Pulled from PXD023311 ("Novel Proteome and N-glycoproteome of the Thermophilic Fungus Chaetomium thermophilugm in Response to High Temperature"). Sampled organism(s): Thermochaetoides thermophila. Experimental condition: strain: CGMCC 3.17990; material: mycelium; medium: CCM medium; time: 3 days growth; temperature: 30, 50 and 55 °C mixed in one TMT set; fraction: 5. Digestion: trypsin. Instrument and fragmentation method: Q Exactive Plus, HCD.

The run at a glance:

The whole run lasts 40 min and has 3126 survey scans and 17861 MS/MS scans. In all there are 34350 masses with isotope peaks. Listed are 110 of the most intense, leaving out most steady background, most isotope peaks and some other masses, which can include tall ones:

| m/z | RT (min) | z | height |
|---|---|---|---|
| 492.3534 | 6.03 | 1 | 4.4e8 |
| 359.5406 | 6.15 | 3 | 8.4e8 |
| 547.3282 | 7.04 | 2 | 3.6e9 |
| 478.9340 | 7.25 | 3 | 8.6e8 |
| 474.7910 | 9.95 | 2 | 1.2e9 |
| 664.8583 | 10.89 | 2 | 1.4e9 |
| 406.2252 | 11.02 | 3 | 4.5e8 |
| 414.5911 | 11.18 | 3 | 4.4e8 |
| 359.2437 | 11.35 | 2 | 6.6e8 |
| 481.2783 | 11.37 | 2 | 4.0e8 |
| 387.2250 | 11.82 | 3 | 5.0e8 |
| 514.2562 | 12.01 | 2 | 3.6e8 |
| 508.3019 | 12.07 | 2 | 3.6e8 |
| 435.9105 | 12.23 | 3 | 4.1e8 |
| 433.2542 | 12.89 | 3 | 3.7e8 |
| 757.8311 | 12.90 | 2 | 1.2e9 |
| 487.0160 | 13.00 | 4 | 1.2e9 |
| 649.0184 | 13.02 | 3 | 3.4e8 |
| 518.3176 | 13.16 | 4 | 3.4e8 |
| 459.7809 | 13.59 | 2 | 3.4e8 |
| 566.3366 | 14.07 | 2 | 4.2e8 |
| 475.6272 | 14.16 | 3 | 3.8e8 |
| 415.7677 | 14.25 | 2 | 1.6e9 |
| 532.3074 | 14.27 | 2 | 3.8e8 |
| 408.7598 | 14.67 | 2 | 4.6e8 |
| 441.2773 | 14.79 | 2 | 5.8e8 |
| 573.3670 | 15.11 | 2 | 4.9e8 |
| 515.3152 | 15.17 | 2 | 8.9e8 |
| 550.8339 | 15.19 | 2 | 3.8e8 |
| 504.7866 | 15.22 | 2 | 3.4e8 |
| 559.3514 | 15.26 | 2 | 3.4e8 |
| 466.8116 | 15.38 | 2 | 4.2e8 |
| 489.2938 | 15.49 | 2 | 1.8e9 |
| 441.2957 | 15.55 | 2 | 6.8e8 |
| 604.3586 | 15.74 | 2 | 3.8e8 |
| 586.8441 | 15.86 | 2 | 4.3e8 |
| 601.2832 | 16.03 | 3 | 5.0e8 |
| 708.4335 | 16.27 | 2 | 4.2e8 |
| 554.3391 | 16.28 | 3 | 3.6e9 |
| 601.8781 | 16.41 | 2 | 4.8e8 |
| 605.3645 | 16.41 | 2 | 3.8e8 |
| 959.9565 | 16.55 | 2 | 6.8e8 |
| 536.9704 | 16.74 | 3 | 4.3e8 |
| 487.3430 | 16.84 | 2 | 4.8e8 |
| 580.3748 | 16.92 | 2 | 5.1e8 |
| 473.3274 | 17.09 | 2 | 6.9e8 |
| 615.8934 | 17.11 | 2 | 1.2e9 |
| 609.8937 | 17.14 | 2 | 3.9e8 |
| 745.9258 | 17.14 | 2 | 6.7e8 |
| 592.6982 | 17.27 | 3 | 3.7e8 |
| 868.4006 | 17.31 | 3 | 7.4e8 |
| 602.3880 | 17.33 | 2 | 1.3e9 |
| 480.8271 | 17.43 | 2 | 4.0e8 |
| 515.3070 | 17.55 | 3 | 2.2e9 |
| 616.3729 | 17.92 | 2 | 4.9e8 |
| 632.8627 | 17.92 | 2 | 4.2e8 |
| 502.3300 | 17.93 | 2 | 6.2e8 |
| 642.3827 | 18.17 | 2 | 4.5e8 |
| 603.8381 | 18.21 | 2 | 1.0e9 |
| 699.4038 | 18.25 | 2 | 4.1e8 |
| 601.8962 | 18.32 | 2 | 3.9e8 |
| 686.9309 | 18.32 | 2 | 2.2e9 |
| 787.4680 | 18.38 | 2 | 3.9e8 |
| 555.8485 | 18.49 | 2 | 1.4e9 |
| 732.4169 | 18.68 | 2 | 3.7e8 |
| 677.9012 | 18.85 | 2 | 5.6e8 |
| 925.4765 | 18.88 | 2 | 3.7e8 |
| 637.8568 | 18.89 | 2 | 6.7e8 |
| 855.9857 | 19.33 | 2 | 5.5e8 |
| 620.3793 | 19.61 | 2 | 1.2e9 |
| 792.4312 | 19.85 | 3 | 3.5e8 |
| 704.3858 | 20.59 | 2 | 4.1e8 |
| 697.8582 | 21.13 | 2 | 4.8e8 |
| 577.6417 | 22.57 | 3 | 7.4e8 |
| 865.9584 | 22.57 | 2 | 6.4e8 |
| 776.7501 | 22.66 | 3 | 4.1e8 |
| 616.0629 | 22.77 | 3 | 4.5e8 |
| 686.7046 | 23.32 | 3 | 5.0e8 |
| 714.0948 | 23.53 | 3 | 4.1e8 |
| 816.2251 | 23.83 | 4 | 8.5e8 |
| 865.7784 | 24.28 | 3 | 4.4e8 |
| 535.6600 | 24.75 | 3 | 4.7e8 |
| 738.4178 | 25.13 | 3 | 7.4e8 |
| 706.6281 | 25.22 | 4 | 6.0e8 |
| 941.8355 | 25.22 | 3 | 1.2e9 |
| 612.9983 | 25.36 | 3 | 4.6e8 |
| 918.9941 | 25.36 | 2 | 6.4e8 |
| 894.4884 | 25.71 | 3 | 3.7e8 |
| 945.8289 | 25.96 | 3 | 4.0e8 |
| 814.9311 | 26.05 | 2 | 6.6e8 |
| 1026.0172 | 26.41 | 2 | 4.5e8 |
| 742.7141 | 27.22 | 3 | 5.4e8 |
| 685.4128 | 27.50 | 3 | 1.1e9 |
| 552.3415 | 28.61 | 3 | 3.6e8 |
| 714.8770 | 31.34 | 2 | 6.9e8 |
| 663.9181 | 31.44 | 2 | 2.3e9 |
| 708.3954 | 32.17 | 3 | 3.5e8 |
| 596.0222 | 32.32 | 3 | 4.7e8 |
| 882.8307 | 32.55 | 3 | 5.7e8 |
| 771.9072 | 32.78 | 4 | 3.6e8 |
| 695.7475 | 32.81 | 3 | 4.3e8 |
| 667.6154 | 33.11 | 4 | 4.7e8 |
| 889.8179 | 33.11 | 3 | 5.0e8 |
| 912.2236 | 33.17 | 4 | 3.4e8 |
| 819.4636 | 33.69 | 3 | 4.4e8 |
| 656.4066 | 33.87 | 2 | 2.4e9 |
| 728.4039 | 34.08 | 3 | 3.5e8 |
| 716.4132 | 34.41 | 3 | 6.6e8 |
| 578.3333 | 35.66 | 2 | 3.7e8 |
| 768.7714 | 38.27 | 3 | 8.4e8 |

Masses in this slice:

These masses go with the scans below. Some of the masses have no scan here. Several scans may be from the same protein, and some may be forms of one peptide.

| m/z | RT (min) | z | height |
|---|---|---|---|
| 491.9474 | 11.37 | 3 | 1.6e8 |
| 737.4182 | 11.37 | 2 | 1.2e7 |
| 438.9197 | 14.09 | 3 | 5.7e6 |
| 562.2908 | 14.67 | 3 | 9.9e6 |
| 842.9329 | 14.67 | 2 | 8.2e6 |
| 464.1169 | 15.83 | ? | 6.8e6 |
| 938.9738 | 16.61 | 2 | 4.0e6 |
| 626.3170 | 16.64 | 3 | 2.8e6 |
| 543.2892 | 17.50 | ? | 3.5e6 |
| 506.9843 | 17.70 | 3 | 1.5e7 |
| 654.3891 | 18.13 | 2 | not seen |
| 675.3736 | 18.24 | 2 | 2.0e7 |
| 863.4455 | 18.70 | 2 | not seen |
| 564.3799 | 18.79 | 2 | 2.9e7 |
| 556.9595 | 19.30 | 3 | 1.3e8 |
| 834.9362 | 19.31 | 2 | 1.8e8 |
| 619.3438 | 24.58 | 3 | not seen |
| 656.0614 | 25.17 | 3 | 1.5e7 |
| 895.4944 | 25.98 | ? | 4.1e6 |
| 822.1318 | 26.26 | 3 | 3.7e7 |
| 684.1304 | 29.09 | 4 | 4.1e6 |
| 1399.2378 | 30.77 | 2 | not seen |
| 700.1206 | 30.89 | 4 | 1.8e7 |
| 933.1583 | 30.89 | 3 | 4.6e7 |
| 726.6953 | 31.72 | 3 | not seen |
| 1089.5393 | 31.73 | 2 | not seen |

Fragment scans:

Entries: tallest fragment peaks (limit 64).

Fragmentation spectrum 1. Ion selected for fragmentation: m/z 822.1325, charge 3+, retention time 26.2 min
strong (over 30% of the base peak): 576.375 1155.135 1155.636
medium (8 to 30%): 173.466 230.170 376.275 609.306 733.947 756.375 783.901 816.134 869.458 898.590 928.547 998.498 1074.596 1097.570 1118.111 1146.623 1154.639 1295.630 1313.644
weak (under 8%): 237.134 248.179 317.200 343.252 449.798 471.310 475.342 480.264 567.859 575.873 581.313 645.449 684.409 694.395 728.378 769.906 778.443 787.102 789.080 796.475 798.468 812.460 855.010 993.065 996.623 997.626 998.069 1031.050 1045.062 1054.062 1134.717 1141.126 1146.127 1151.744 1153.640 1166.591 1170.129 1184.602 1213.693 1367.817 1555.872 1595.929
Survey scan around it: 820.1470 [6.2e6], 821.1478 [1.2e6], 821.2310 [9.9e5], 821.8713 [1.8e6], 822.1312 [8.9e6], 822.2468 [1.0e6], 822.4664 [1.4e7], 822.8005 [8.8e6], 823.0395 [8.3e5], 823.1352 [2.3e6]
Call: [TMT6plex]-SYEFIEVSEPRPGVGLVK[TMT6plex] (0.99)
Matched peaks: 230.170 (cleaved tag); 317.200 (b1); 376.275 (y1); 449.798 (y7++); 475.342 (y2); 480.264 (b2); 567.859 (y9-NH3++); 576.375 (y9++); 581.313 (a3); 609.306 (b3); 645.449 (y4); 684.409 (y11++); 728.378 (a4); 733.947 (y12++); 756.375 (b4); 783.901 (b11++); 798.468 (y13++); 816.134 (prec-H2O+++); 855.010 (y14++); 869.458 (b5); 898.590 (y7); 928.547 (y15++); 993.065 (y16++); 998.498 (b6); 1045.062 (b17++); 1074.596 (y17++); 1097.570 (b7); 1134.717 (y9-NH3); 1151.744 (y9); 1166.591 (b8-H2O); 1184.602 (b8); 1295.630 (b9-H2O); 1313.644 (b9); 1367.817 (y11); 1595.929 (y13)

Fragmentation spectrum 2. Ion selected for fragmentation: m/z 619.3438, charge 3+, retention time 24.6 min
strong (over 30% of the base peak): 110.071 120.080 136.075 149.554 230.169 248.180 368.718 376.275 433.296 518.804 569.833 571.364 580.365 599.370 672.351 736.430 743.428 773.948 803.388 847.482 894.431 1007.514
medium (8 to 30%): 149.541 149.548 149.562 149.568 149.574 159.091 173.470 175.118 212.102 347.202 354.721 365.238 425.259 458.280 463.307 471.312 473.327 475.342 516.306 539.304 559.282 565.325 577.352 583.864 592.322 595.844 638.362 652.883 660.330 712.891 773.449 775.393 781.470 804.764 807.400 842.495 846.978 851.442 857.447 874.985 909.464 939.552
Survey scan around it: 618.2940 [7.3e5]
Call: [TMT6plex]-QLQHLLSFTPDTAR (0.99)
Matched peaks: 110.071 (imm(H)); 120.080 (imm(F)); 175.118 (y1); 230.169 (cleaved tag); 347.202 (y3); 368.718 (b4++); 425.259 (b5++); 471.312 (b2); 559.282 (y5); 599.370 (b3); 660.330 (y6); 736.430 (b4); 807.400 (y7); 894.431 (y8); 1007.514 (y9)

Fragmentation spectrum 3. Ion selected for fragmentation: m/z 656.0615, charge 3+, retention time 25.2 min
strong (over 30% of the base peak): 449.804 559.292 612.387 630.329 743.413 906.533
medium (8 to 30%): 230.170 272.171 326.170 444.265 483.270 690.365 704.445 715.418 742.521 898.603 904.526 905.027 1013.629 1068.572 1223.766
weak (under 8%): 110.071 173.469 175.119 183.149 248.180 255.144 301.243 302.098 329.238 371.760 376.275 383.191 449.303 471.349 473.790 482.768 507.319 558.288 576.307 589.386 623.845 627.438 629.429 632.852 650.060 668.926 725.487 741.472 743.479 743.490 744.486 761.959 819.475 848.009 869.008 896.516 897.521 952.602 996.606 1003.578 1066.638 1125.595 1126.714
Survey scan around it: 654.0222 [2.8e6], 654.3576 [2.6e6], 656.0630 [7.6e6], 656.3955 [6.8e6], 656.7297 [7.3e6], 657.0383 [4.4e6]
Call: [TMT6plex]-VDDALPLDGVIK[TMT6plex]PR (0.99)
Matched peaks: 175.119 (y1); 230.170 (cleaved tag); 255.144 (y2-NH3); 272.171 (y2); 301.243 (a1); 302.098 (internal DDA); 326.170 (internal PLD); 329.238 (b1); 371.760 (y4++); 383.191 (internal PLDG); 444.265 (b2); 449.804 (y6++); 471.349 (internal IK[TMT6plex]); 507.319 (y7++); 559.292 (b3); 612.387 (y9++); 627.438 (internal GVIK[TMT6plex]); 629.429 (y3); 630.329 (b4); 650.060 (prec-H2O+++); 668.926 (y10++); 704.445 (y11++); 715.418 (a5); 725.487 (y4-NH3); 743.413 (b5); 761.959 (y12++); 819.475 (y13++); 848.009 (b12++); 898.603 (y6); 996.606 (y7-NH3); 1013.629 (y7); 1068.572 (b8); 1125.595 (b9); 1126.714 (y8); 1223.766 (y9)

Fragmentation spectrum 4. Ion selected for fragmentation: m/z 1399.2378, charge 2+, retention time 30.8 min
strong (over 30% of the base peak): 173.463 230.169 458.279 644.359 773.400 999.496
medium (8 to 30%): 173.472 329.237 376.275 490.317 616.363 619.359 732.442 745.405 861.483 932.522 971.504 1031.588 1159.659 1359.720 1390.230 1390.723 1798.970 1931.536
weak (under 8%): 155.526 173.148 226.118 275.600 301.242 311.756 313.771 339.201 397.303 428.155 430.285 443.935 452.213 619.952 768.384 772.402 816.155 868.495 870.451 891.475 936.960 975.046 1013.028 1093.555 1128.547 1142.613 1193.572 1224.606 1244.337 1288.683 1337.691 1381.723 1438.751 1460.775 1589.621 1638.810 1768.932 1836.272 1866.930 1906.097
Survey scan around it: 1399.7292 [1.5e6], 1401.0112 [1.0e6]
Call: [TMT6plex]-VEWEPEPQLTAEQVAELENK[TMT6plex] (0.99)
Matched peaks: 226.118 (internal PQ); 230.169 (cleaved tag); 301.242 (a1); 329.237 (b1); 339.201 (internal PQL); 376.275 (y1); 430.285 (a2); 452.213 (internal PEPQ); 458.279 (b2); 490.317 (y2); 616.363 (a3); 619.359 (y3); 644.359 (b3); 732.442 (y4); 745.405 (a4); 773.400 (b4); 861.483 (y5); 870.451 (b5); 891.475 (y14-NH3++); 932.522 (y6); 971.504 (a6); 999.496 (b6); 1013.028 (y16++); 1031.588 (y7); 1142.613 (y8-NH3); 1224.606 (b8); 1288.683 (y9); 1337.691 (b9); 1359.720 (y10); 1390.230 (prec-H2O++); 1390.723 (prec-NH3++); 1460.775 (y11); 1638.810 (b12); 1798.970 (y14)

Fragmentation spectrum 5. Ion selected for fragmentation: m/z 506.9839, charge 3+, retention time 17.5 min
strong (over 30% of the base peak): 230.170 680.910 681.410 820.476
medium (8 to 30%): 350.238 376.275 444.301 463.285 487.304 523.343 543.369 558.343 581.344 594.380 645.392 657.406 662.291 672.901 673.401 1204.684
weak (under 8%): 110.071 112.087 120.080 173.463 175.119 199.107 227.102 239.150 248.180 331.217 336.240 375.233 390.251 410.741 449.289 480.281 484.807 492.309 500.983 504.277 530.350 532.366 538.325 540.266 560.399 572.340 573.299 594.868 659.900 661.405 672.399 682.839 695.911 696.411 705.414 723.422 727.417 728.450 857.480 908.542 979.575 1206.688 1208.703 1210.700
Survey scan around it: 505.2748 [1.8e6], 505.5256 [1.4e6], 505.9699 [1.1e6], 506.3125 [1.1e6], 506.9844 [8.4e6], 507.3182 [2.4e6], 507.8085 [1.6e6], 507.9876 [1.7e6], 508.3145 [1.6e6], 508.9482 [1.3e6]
Call: [TMT6plex]-TIVRPEAFK[TMT6plex] (0.99)
Matched peaks: 112.087 (imm(R-NH3)); 120.080 (imm(F)); 230.170 (cleaved tag); 331.217 (b1); 350.238 (b4++); 376.275 (y1); 390.251 (b5-NH3++); 410.741 (y5++); 444.301 (b2); 463.285 (b6++); 480.281 (y6-NH3++); 500.983 (prec-H2O+++); 523.343 (y2); 538.325 (y7++); 543.369 (b3); 572.340 (b8++); 594.380 (y3); 594.868 (y8++); 705.414 (y4-H2O); 723.422 (y4); 820.476 (y5); 908.542 (b6-NH3); 979.575 (b7-NH3)

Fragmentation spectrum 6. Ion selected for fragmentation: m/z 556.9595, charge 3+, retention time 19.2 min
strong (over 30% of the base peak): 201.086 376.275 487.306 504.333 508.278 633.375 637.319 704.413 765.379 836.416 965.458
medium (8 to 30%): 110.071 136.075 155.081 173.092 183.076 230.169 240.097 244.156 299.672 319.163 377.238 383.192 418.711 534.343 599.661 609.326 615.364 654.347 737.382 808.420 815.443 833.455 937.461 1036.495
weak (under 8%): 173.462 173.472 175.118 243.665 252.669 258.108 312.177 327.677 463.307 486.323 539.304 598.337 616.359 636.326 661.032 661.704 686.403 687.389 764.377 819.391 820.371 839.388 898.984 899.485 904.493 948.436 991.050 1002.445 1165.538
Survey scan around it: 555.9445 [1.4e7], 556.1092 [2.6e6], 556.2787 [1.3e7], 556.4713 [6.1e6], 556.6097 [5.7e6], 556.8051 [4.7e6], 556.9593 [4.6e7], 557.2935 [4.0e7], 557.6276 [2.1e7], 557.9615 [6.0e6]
Call: [TMT6plex]-FMEQAEAEQK[TMT6plex] (0.99)
Matched peaks: 173.092 (internal AE-CO); 183.076 (internal AE-H2O); 201.086 (internal AE); 230.169 (cleaved tag); 240.097 (internal EQ-H2O); 244.156 (y2-NH3++); 252.669 (y2++); 258.108 (internal EQ); 376.275 (y1); 377.238 (b1); 486.323 (y2-H2O); 487.306 (y2-NH3); 504.333 (y2); 508.278 (b2); 609.326 (a3); 615.364 (y3-H2O); 633.375 (y3); 637.319 (b3); 686.403 (y4-H2O); 687.389 (y4-NH3); 704.413 (y4); 737.382 (a4); 765.379 (b4); 808.420 (a5); 815.443 (y5-H2O); 819.391 (b5-NH3); 833.455 (y5); 836.416 (b5); 904.493 (y6); 937.461 (a6); 948.436 (b6-NH3); 965.458 (b6); 1036.495 (b7); 1165.538 (b8)

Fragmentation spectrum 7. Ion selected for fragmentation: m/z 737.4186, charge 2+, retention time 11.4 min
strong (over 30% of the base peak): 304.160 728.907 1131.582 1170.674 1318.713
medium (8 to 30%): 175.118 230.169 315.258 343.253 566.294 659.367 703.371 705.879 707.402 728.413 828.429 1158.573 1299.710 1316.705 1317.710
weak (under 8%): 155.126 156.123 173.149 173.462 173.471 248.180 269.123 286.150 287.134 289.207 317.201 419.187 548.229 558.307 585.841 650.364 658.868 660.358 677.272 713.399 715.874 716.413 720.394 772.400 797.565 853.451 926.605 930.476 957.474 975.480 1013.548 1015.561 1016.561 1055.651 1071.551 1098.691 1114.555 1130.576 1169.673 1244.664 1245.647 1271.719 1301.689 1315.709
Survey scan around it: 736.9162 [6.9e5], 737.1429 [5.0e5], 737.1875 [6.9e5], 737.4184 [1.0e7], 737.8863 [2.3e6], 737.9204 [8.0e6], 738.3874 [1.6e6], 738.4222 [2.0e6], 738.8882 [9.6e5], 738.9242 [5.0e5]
Call: [TMT6plex]-LPK[TMT6plex]EEDER (0.99)
Matched peaks: 175.118 (y1); 230.169 (cleaved tag); 286.150 (y2-H2O); 287.134 (y2-NH3); 304.160 (y2); 315.258 (a1); 343.253 (b1); 419.187 (y3); 548.229 (y4); 566.294 (y7++); 585.841 (b6++); 650.364 (b7++); 677.272 (y5); 713.399 (internal PK[TMT6plex]EE); 728.413 (prec-H2O++); 728.907 (prec-NH3++); 797.565 (b3); 828.429 (internal PK[TMT6plex]EED); 926.605 (b4); 957.474 (internal PK[TMT6plex]EEDE); 1055.651 (b5); 1114.555 (y7-NH3); 1131.582 (y7); 1170.674 (b6); 1271.719 (a7); 1299.710 (b7)
Another precursor seems to contribute: [TMT6plex]-SPTAADGTQLER/2 at m/z 737.89, with 703.371 (y6); 772.400 (b6); 930.476 (b8); 1158.573 (y11)

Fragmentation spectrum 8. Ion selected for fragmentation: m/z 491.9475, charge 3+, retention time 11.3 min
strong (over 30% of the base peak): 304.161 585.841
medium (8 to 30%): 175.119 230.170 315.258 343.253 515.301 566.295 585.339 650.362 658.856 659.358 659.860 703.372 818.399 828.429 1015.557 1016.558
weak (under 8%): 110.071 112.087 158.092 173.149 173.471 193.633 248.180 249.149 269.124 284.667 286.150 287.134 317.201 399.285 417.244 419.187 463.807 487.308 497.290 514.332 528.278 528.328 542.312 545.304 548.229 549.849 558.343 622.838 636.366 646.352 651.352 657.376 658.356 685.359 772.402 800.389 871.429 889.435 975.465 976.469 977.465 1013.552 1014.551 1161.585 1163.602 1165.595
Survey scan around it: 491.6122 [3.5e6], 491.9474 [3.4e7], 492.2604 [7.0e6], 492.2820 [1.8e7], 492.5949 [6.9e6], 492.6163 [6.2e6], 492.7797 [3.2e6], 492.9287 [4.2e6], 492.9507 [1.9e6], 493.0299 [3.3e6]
Same neutral mass as scan 7, in a different charge state and at about the same time. Shared peaks include that scan's b1, b6++, b7++, y1, y2, y3, y4 and y7++.
Call: [TMT6plex]-LPK[TMT6plex]EEDER (0.99)
Matched peaks: 112.087 (imm(R-NH3)); 158.092 (y1-NH3); 175.119 (y1); 230.170 (cleaved tag); 286.150 (y2-H2O); 287.134 (y2-NH3); 304.161 (y2); 315.258 (a1); 343.253 (b1); 399.285 (b3++); 419.187 (y3); 463.807 (b4++); 487.308 (internal K[TMT6plex]E); 528.328 (b5++); 548.229 (y4); 566.295 (y7++); 585.841 (b6++); 650.362 (b7++); 828.429 (internal PK[TMT6plex]EED)
Another precursor seems to contribute: [TMT6plex]-SPTAADGTQLER/3 at m/z 492.26, with 417.244 (y3); 515.301 (b3); 545.304 (y4); 646.352 (y5); 657.376 (b5); 703.372 (y6); 772.402 (b6); 818.399 (y7); 889.435 (y8)

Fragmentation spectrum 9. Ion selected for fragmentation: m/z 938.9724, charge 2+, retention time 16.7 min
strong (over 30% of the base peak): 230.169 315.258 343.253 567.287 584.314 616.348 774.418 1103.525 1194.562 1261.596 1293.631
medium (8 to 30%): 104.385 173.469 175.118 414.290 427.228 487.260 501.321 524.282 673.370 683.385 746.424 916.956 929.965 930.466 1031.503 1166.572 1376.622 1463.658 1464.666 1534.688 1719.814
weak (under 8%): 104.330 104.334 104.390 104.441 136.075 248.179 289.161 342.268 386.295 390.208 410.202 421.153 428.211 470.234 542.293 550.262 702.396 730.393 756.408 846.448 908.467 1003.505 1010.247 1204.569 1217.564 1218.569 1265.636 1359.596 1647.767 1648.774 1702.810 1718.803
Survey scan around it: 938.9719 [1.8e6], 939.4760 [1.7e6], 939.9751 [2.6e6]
Call: [TMT6plex]-IASDGTPC[Carbamidomethyl]YVPPTNR (0.99)
Matched peaks: 136.075 (imm(Y)); 175.118 (y1); 230.169 (cleaved tag); 289.161 (y2); 315.258 (a1); 343.253 (b1); 386.295 (a2); 390.208 (y3); 410.202 (internal PPTN); 414.290 (b2); 421.153 (internal PC[Carbamidomethyl]Y); 470.234 (y4-NH3); 487.260 (y4); 501.321 (b3); 567.287 (y5-NH3); 584.314 (y5); 616.348 (b4); 673.370 (b5); 683.385 (y6); 746.424 (a6); 756.408 (b6-H2O); 774.418 (b6); 846.448 (y7); 929.965 (prec-H2O++); 930.466 (prec-NH3++); 1003.505 (a8); 1031.503 (b8); 1103.525 (y9); 1166.572 (a9); 1194.562 (b9); 1204.569 (y10); 1261.596 (y11); 1265.636 (a10); 1293.631 (b10); 1359.596 (y12-NH3); 1376.622 (y12); 1463.658 (y13); 1464.666 (y13 M+1); 1534.688 (y14); 1702.810 (b14)

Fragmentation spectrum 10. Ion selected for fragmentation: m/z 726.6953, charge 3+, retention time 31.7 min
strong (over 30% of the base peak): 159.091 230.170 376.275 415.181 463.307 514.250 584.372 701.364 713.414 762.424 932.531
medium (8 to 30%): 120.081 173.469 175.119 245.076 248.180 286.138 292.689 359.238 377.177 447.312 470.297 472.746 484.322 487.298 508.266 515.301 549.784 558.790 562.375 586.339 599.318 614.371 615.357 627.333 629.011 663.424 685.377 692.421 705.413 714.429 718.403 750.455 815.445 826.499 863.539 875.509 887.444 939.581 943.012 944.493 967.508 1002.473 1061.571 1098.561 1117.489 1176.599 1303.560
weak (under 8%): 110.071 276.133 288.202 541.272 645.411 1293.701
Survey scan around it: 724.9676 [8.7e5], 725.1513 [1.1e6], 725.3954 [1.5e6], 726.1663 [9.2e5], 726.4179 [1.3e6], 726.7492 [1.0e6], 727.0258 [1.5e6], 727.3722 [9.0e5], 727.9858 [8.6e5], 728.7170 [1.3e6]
Call: [TMT6plex]-AVDADWDDEGIFQQALR (0.99)
Matched peaks: 120.081 (imm(F)); 159.091 (imm(W)); 175.119 (y1); 230.170 (cleaved tag); 286.138 (internal VDA); 288.202 (y2); 359.238 (y3); 415.181 (internal DEGI); 487.298 (y4); 515.301 (b3); 586.339 (b4); 615.357 (y5); 701.364 (b5); 762.424 (y6); 875.509 (y7); 887.444 (b6); 932.531 (y8); 1002.473 (b7); 1061.571 (y9); 1117.489 (b8); 1176.599 (y10); 1303.560 (b10)

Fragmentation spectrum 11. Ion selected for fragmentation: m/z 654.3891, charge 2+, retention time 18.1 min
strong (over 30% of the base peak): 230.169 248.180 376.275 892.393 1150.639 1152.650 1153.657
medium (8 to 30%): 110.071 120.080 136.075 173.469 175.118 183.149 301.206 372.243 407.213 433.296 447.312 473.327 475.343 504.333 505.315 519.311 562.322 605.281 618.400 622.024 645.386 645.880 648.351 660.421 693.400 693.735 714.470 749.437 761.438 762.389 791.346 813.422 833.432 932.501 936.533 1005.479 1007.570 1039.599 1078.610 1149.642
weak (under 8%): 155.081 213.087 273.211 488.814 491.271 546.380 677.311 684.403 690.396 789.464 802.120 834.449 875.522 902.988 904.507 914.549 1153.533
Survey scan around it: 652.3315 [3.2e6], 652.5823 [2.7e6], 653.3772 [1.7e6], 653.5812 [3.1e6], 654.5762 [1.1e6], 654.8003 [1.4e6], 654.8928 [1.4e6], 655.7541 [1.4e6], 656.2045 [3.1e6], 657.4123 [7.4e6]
Call: [TMT6plex]-AAFENAVK[TMT6plex] (0.99)
Matched peaks: 120.080 (imm(F)); 230.169 (cleaved tag); 273.211 (a1); 301.206 (b1); 372.243 (b2); 376.275 (y1); 475.343 (y2); 519.311 (b3); 546.380 (y3); 645.386 (prec-H2O++); 645.880 (prec-NH3++); 648.351 (b4); 660.421 (y4); 762.389 (b5); 789.464 (y5); 833.432 (b6); 904.507 (a7); 932.501 (b7); 936.533 (y6); 1007.570 (y7)

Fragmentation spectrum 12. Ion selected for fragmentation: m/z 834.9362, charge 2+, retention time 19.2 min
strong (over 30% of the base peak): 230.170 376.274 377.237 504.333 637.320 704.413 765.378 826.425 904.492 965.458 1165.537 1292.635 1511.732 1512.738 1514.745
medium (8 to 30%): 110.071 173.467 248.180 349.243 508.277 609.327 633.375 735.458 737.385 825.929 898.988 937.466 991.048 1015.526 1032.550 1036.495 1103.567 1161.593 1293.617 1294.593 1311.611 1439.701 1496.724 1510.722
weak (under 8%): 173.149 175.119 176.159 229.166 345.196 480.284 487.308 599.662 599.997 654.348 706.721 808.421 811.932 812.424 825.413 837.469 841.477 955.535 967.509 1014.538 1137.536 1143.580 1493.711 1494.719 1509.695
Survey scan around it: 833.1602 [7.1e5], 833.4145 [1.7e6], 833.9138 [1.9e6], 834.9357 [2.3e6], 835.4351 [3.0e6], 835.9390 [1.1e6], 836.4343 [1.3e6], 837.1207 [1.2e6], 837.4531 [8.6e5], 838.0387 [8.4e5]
Same neutral mass as scan 6, in a different charge state and at about the same time. Shared peaks include scan 6's b6, b7, b8, y1, y2, y3, y4 and y6.
Call: [TMT6plex]-FMEQAEAEQK[TMT6plex] (0.99)
Matched peaks: 230.170 (cleaved tag); 349.243 (a1); 376.274 (y1); 377.237 (b1); 480.284 (a2); 487.308 (y2-NH3); 504.333 (y2); 508.277 (b2); 609.327 (a3); 633.375 (y3); 637.320 (b3); 704.413 (y4); 737.385 (a4); 765.378 (b4); 825.929 (prec-H2O++); 826.425 (prec-NH3++); 904.492 (y6); 937.466 (a6); 965.458 (b6); 1014.538 (y7-H2O); 1015.526 (y7-NH3); 1032.550 (y7); 1036.495 (b7); 1137.536 (a8); 1143.580 (y8-H2O); 1161.593 (y8); 1165.537 (b8); 1292.635 (y9)

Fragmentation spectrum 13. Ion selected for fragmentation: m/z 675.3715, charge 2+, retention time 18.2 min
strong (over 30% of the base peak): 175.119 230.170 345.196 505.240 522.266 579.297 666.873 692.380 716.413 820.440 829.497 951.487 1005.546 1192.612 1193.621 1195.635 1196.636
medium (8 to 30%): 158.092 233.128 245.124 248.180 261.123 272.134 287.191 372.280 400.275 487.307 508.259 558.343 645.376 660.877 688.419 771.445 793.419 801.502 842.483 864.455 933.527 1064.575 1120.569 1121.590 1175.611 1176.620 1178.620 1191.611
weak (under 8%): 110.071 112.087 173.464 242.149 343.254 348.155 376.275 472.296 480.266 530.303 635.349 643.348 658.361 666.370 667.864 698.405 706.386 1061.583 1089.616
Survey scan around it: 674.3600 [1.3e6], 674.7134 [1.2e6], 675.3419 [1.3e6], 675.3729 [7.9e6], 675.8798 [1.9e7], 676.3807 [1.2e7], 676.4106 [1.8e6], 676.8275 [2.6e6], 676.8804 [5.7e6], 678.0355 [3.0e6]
Call: [TMT6plex]-DYALQLQNR (0.99)
Matched peaks: 112.087 (imm(R-NH3)); 158.092 (y1-NH3); 175.119 (y1); 230.170 (cleaved tag); 272.134 (y2-NH3); 345.196 (b1); 480.266 (a2); 508.259 (b2); 530.303 (y4); 579.297 (b3); 658.361 (y5); 666.370 (prec-H2O++); 692.380 (b4); 771.445 (y6); 820.440 (b5); 842.483 (y7); 933.527 (b6); 1005.546 (y8); 1061.583 (b7)

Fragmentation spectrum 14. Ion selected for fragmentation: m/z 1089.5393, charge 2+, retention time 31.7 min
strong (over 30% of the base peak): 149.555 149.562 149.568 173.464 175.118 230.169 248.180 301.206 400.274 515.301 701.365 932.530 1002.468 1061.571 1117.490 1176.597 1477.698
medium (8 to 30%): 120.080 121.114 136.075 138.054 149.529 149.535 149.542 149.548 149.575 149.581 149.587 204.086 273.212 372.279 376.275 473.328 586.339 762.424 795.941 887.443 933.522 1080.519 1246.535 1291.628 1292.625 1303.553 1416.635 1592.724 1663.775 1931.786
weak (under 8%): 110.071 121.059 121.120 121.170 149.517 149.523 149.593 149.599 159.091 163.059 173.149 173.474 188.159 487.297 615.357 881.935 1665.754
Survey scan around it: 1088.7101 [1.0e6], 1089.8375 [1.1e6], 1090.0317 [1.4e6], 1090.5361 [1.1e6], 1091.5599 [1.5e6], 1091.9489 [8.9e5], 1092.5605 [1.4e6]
The same neutral mass as scan 10, in a different charge state and at about the same time. Recurring here: scan 10's b10, y1, y4, y5, y6, y8, y9 and y10.
Call: [TMT6plex]-AVDADWDDEGIFQQALR (0.99)
Matched peaks: 120.080 (imm(F)); 159.091 (imm(W)); 175.118 (y1); 230.169 (cleaved tag); 273.212 (a1); 301.206 (b1); 372.279 (a2); 400.274 (b2); 487.297 (y4); 515.301 (b3); 586.339 (b4); 615.357 (y5); 701.365 (b5); 762.424 (y6); 887.443 (b6); 932.530 (y8); 1002.468 (b7); 1061.571 (y9); 1080.519 (prec-H2O++); 1117.490 (b8); 1176.597 (y10); 1246.535 (b9); 1291.628 (y11); 1292.625 (y11 M+1); 1303.553 (b10); 1416.635 (b11); 1477.698 (y12); 1592.724 (y13); 1663.775 (y14)

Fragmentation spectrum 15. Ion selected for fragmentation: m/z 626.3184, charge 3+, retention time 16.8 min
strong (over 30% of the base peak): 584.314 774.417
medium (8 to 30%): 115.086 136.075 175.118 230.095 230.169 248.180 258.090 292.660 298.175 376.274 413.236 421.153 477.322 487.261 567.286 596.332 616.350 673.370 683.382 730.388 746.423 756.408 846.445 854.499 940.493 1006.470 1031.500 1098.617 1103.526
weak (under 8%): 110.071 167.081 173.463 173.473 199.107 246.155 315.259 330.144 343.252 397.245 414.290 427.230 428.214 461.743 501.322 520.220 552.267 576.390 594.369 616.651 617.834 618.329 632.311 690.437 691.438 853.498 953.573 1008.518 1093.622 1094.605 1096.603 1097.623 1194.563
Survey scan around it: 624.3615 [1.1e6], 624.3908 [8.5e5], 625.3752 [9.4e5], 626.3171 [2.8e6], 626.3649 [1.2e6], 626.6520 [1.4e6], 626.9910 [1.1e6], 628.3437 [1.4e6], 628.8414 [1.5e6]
Same neutral mass as scan 9, in a different charge state and at about the same time. Shared peaks include that scan's b8, b9, y1, y4, y5, y6, y7 and y9.
Call: [TMT6plex]-IASDGTPC[Carbamidomethyl]YVPPTNR (0.99)
Matched peaks: 136.075 (imm(Y)); 175.118 (y1); 199.107 (internal TP); 230.095 (internal PC[Carbamidomethyl]-CO); 230.169 (cleaved tag); 258.090 (internal PC[Carbamidomethyl]); 292.660 (y5++); 315.259 (a1); 343.252 (b1); 414.290 (b2); 421.153 (internal PC[Carbamidomethyl]Y); 487.261 (y4); 501.322 (b3); 520.220 (internal PC[Carbamidomethyl]YV); 552.267 (y9++); 567.286 (y5-NH3); 584.314 (y5); 616.350 (b4); 673.370 (b5); 683.382 (y6); 746.423 (a6); 756.408 (b6-H2O); 774.417 (b6); 846.445 (y7); 1006.470 (y8); 1031.500 (b8); 1103.526 (y9); 1194.563 (b9)

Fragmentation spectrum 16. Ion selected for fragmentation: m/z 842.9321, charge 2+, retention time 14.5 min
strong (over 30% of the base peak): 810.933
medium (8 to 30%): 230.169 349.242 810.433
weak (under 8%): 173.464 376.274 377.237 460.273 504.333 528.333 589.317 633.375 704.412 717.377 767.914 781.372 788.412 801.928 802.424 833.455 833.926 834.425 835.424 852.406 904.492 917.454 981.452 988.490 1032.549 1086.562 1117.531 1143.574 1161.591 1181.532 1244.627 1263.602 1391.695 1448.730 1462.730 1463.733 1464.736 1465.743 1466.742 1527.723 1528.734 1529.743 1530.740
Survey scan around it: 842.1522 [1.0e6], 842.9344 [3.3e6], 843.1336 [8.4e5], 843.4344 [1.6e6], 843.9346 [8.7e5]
Compared with scan 12, this peptide measures about 15.99 Da heavier. The peaks in common include scan 12's b1, y1, y2, y3, y4, y6, y7 and y8. Shifted by that mass: scan 12's b4 to 781.372, b6 to 981.452, b8 to 1181.532.
Call: [TMT6plex]-FM[Oxidation]EQAEAEQK[TMT6plex] (0.99)
Matched peaks: 230.169 (cleaved tag); 349.242 (a1); 376.274 (y1); 377.237 (b1); 460.273 (b2-CH4SO); 504.333 (y2); 589.317 (b3-CH4SO); 633.375 (y3); 704.412 (y4); 717.377 (b4-CH4SO); 781.372 (b4); 788.412 (b5-CH4SO); 810.933 (prec-CH4SO++); 833.455 (y5); 833.926 (prec-H2O++); 834.425 (prec-NH3++); 852.406 (b5); 904.492 (y6); 917.454 (b6-CH4SO); 981.452 (b6); 988.490 (b7-CH4SO); 1032.549 (y7); 1117.531 (b8-CH4SO); 1143.574 (y8-H2O); 1161.591 (y8); 1181.532 (b8); 1244.627 (y9-CH4SO)

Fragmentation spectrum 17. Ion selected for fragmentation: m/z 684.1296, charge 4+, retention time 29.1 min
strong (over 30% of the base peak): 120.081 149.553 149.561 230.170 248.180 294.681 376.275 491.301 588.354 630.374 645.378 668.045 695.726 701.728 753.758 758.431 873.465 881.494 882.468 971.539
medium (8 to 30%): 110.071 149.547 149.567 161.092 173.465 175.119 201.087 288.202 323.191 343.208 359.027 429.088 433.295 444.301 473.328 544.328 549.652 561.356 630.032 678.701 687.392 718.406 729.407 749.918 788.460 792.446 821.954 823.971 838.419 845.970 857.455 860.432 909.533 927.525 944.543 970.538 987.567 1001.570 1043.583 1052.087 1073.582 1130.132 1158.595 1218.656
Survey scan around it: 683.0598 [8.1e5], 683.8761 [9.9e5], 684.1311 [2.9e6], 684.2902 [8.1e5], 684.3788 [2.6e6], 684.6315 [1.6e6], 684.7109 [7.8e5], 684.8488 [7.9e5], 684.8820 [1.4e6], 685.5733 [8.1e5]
Call: [TMT6plex]-TLWENVADK[TMT6plex]PSLEFGPDK[TMT6plex] (0.99)
Matched peaks: 120.081 (imm(F)); 230.170 (cleaved tag); 294.681 (y3++); 323.191 (y4++); 376.275 (y1); 444.301 (b2); 491.301 (y2); 544.328 (internal ADK[TMT6plex]); 588.354 (y3); 630.374 (b3); 645.378 (y4); 749.918 (b9-NH3++); 758.431 (b9++); 788.460 (y10++); 792.446 (y5); 845.970 (y11++); 873.465 (b5); 881.494 (y12++); 971.539 (b13++); 1073.582 (b15++); 1158.595 (b8); 1218.656 (y9)

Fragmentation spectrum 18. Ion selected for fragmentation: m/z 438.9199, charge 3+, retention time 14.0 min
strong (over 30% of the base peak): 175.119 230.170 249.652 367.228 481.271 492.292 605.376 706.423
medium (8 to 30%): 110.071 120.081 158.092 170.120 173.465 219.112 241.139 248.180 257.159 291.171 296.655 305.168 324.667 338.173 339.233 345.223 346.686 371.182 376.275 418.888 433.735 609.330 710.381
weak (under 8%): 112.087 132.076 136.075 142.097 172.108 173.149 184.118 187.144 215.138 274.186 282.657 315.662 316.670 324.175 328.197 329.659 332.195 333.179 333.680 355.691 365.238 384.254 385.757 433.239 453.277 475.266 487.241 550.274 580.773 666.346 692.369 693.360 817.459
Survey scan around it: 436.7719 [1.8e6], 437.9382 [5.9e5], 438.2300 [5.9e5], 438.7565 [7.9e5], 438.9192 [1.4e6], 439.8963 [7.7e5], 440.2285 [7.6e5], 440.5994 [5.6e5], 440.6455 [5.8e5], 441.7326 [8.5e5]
Call: [TMT6plex]-HNQTIFAVR (0.99)
Matched peaks: 110.071 (imm(H)); 112.087 (imm(R-NH3)); 120.081 (imm(F)); 158.092 (y1-NH3); 175.119 (y1); 184.118 (b1++); 187.144 (internal TI-CO); 215.138 (internal TI); 219.112 (internal FA); 230.170 (cleaved tag); 241.139 (b2++); 257.159 (y2-NH3); 274.186 (y2); 296.655 (b3-NH3++); 305.168 (b3++); 328.197 (y3-NH3); 332.195 (internal IFA); 339.233 (a1); 345.223 (y3); 346.686 (b4-H2O++); 355.691 (b4++); 367.228 (b1); 453.277 (a2); 475.266 (y4-NH3); 481.271 (b2); 492.292 (y4); 605.376 (y5); 609.330 (b3); 692.369 (b4-H2O); 706.423 (y6); 710.381 (b4); 817.459 (y7-NH3)

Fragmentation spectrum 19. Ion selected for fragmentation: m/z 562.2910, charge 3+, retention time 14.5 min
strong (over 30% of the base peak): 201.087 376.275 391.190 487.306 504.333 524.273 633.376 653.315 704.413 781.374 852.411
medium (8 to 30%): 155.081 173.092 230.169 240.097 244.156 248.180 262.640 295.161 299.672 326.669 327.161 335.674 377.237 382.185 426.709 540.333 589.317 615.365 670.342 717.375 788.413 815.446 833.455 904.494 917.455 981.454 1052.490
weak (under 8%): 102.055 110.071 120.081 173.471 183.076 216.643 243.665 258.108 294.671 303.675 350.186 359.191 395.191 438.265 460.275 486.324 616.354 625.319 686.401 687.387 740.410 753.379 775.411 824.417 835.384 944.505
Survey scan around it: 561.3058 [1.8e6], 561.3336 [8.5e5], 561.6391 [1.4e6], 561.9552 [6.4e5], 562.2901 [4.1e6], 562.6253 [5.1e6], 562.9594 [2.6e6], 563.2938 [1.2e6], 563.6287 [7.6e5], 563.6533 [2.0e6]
Same neutral mass as scan 16, in a different charge state and at about the same time. The peaks in common include that scan's b5, b6, y1, y2, y3, y4, y5 and y6.
Call: [TMT6plex]-FM[Oxidation]EQAEAEQK[TMT6plex] (0.99)
Matched peaks: 102.055 (imm(E)); 120.081 (imm(F)); 173.092 (internal AE-CO); 183.076 (internal AE-H2O); 201.087 (internal AE); 230.169 (cleaved tag); 240.097 (internal EQ-H2O); 244.156 (y2-NH3++); 258.108 (internal EQ); 376.275 (y1); 377.237 (b1); 460.275 (b2-CH4SO); 486.324 (y2-H2O); 487.306 (y2-NH3); 504.333 (y2); 524.273 (b2); 589.317 (b3-CH4SO); 615.365 (y3-H2O); 616.354 (y3-NH3); 625.319 (a3); 633.376 (y3); 653.315 (b3); 686.401 (y4-H2O); 687.387 (y4-NH3); 704.413 (y4); 717.375 (b4-CH4SO); 753.379 (a4); 781.374 (b4); 788.413 (b5-CH4SO); 815.446 (y5-H2O); 824.417 (a5); 833.455 (y5); 835.384 (b5-NH3); 852.411 (b5); 904.494 (y6); 917.455 (b6-CH4SO); 981.454 (b6); 1052.490 (b7)

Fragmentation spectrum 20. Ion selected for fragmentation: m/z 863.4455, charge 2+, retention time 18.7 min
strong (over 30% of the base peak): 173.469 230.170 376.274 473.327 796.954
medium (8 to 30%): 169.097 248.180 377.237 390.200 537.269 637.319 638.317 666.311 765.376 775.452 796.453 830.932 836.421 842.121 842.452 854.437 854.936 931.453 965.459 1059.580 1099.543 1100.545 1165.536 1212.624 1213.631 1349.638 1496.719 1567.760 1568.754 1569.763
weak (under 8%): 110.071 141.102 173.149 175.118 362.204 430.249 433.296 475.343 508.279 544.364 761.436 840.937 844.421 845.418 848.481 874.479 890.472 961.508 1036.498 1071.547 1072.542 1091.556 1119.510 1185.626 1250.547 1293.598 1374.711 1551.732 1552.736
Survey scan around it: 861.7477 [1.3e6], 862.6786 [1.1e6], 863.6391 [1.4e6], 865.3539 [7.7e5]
Against scan 12, this peptide measures about 57.02 Da heavier. Recurring here: scan 12's b1, b2, b3, b4, b6, b7 and y1. Shifted by that mass: that scan's y4 to 761.436, y6 to 961.508, y9 to 1349.638.
Call: [TMT6plex]-FMEQAEAE[Carbamidomethyl]QK[TMT6plex] (0.55)
Matched peaks: 230.170 (cleaved tag); 376.274 (y1); 377.237 (b1); 508.279 (b2); 637.319 (b3); 761.436 (y4); 765.376 (b4); 836.421 (b5); 854.437 (prec-H2O++); 854.936 (prec-NH3++); 890.472 (y5); 961.508 (y6); 965.459 (b6); 1036.498 (b7); 1071.547 (y7-H2O); 1072.542 (y7-NH3); 1349.638 (y9)

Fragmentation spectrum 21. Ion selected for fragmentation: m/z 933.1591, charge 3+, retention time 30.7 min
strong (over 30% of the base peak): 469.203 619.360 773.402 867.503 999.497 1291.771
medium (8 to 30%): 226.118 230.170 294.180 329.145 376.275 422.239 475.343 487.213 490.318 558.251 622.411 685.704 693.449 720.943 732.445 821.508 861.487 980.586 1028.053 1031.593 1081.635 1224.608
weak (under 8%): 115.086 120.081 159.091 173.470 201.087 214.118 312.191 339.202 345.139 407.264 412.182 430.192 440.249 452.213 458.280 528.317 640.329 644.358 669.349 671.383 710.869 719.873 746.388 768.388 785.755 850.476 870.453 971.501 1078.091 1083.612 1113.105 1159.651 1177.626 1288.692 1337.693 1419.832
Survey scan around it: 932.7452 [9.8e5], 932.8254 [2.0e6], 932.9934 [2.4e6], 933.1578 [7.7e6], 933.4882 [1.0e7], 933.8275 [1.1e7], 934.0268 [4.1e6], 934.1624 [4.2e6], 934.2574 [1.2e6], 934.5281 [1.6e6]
Same neutral mass as scan 4, in a different charge state and at about the same time. Shared peaks include scan 4's b9, y1, y2, y3, y4, y5, y7 and y9.
Call: [TMT6plex]-VEWEPEPQLTAEQVAELENK[TMT6plex] (0.99)
Matched peaks: 159.091 (imm(W)); 230.170 (cleaved tag); 329.145 (internal AEQ); 339.202 (internal PQL); 376.275 (y1); 422.239 (y5-H2O++); 430.192 (internal TAEQ); 440.249 (internal PQLT); 452.213 (internal PEPQ); 458.280 (b2); 490.318 (y2); 619.360 (y3); 640.329 (internal PQLTAE); 644.358 (b3); 732.445 (y4); 773.402 (b4); 861.487 (y5); 870.453 (b5); 971.501 (a6); 999.497 (b6); 1031.593 (y7); 1159.651 (y8); 1224.608 (b8); 1288.692 (y9); 1337.693 (b9)

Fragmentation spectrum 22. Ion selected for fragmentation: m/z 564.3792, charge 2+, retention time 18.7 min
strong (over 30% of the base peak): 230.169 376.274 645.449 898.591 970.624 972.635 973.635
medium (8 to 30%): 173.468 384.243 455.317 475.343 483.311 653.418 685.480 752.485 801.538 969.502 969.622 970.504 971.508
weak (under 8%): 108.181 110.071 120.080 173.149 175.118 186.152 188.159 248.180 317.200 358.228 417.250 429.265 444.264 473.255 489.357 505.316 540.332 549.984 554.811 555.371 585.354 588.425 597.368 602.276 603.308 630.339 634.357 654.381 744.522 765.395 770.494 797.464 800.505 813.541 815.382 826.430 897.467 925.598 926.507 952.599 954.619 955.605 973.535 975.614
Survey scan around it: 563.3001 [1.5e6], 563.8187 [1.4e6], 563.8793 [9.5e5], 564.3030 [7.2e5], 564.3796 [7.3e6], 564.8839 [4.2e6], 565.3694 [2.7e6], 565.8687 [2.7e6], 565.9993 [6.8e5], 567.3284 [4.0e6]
Against scan 1, this peptide measures about 1336.63 Da lighter. Recurring here: that scan's y1, y2 and y4.
Call: [TMT6plex]-PGVGLVK[TMT6plex] (0.99)
Matched peaks: 230.169 (cleaved tag); 376.274 (y1); 384.243 (b2); 455.317 (a3); 475.343 (y2); 483.311 (b3); 540.332 (b4); 555.371 (prec-H2O++); 588.425 (y3); 645.449 (y4); 653.418 (b5); 744.522 (y5); 752.485 (b6); 801.538 (y6)

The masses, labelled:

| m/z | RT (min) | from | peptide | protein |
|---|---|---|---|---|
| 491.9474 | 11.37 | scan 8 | [TMT6plex]-LPK[TMT6plex]EEDER | NADH-ubiquinone oxidoreductase-like protein (G0S8H4) |
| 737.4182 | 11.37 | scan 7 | [TMT6plex]-LPK[TMT6plex]EEDER | NADH-ubiquinone oxidoreductase-like protein (G0S8H4) |
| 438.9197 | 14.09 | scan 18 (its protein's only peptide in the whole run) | [TMT6plex]-HNQTIFAVR | Acid phosphatase-like protein (G0S0H0) (rests on one peptide) |
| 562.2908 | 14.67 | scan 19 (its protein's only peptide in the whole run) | [TMT6plex]-FM[Oxidation]EQAEAEQK[TMT6plex] | ATP synthase subunit K, mitochondrial (G0S7L8) (rests on one peptide) |
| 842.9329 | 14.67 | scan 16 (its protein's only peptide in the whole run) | [TMT6plex]-FM[Oxidation]EQAEAEQK[TMT6plex] | ATP synthase subunit K, mitochondrial (G0S7L8) (rests on one peptide) |
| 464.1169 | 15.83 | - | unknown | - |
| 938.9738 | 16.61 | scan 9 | [TMT6plex]-IASDGTPC[Carbamidomethyl]YVPPTNR | Small conjugating protein ligase-like protein (G0S0C2) |
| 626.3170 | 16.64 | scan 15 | [TMT6plex]-IASDGTPC[Carbamidomethyl]YVPPTNR | Small conjugating protein ligase-like protein (G0S0C2) |
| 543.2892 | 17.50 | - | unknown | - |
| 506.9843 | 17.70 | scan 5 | [TMT6plex]-TIVRPEAFK[TMT6plex] | Small conjugating protein ligase-like protein (G0S0C2) |
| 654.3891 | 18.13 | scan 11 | [TMT6plex]-AAFENAVK[TMT6plex] | dihydroxy-acid dehydratase (G0SFX4) |
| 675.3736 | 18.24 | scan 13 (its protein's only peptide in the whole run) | [TMT6plex]-DYALQLQNR | Putative transcription factor kapC (G0S588) (rests on one peptide) |
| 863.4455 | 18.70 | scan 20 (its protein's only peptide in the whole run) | [TMT6plex]-FMEQAEAE[Carbamidomethyl]QK[TMT6plex] (uncertain) | ATP synthase subunit K, mitochondrial (G0S7L8), if the peptide is right (rests on one peptide) |
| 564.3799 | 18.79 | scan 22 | [TMT6plex]-PGVGLVK[TMT6plex] | Probable enoyl-CoA hydratase, mitochondrial (G0SFG9) |
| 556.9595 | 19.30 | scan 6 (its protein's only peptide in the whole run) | [TMT6plex]-FMEQAEAEQK[TMT6plex] | ATP synthase subunit K, mitochondrial (G0S7L8) (rests on one peptide) |
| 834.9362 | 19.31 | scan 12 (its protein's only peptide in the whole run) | [TMT6plex]-FMEQAEAEQK[TMT6plex] | ATP synthase subunit K, mitochondrial (G0S7L8) (rests on one peptide) |
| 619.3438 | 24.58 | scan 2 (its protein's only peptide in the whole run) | [TMT6plex]-QLQHLLSFTPDTAR | Ribosome biogenesis protein Urb1 (G0S5S0) (rests on one peptide) |
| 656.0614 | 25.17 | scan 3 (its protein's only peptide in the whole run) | [TMT6plex]-VDDALPLDGVIK[TMT6plex]PR | Phosphatase-like protein (G0S8E1) (rests on one peptide) |
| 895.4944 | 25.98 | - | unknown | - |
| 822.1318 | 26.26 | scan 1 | [TMT6plex]-SYEFIEVSEPRPGVGLVK[TMT6plex] | Probable enoyl-CoA hydratase, mitochondrial (G0SFG9) |
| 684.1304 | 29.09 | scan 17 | [TMT6plex]-TLWENVADK[TMT6plex]PSLEFGPDK[TMT6plex] | dihydroxy-acid dehydratase (G0SFX4) |
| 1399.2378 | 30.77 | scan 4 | [TMT6plex]-VEWEPEPQLTAEQVAELENK[TMT6plex] | NADH-ubiquinone oxidoreductase-like protein (G0S8H4) |
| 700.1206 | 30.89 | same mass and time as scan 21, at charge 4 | [TMT6plex]-VEWEPEPQLTAEQVAELENK[TMT6plex] | NADH-ubiquinone oxidoreductase-like protein (G0S8H4) |
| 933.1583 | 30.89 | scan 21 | [TMT6plex]-VEWEPEPQLTAEQVAELENK[TMT6plex] | NADH-ubiquinone oxidoreductase-like protein (G0S8H4) |
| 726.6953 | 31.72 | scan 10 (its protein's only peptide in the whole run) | [TMT6plex]-AVDADWDDEGIFQQALR | t-SNARE coiled-coil homology domain-containing protein (G0SE89) (rests on one peptide) |
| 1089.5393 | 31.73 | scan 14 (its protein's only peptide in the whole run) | [TMT6plex]-AVDADWDDEGIFQQALR | t-SNARE coiled-coil homology domain-containing protein (G0SE89) (rests on one peptide) |

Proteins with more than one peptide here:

- Scans 1 and 22: 2 peptides of Probable enoyl-CoA hydratase, mitochondrial (CTHT_0070770, G0SFG9, Chaetomium thermophilum). These scans cover residues 34-51 of its 292 residues.
- Scans 4, 7, 8 and 21: 2 peptides of NADH-ubiquinone oxidoreductase-like protein (CTHT_0029890, G0S8H4, Chaetomium thermophilum). These scans cover residues 143-150 and 194-213 of its 261 residues.
- Scans 5, 9 and 15: 2 peptides of Small conjugating protein ligase-like protein (CTHT_0009500, G0S0C2, Chaetomium thermophilum). These scans cover residues 371-385 and 411-419 of its 444 residues.
- Scans 11 and 17: 2 peptides of dihydroxy-acid dehydratase (CTHT_0072480, G0SFX4, Chaetomium thermophilum). These scans cover residues 409-416 and 501-518 of its 735 residues.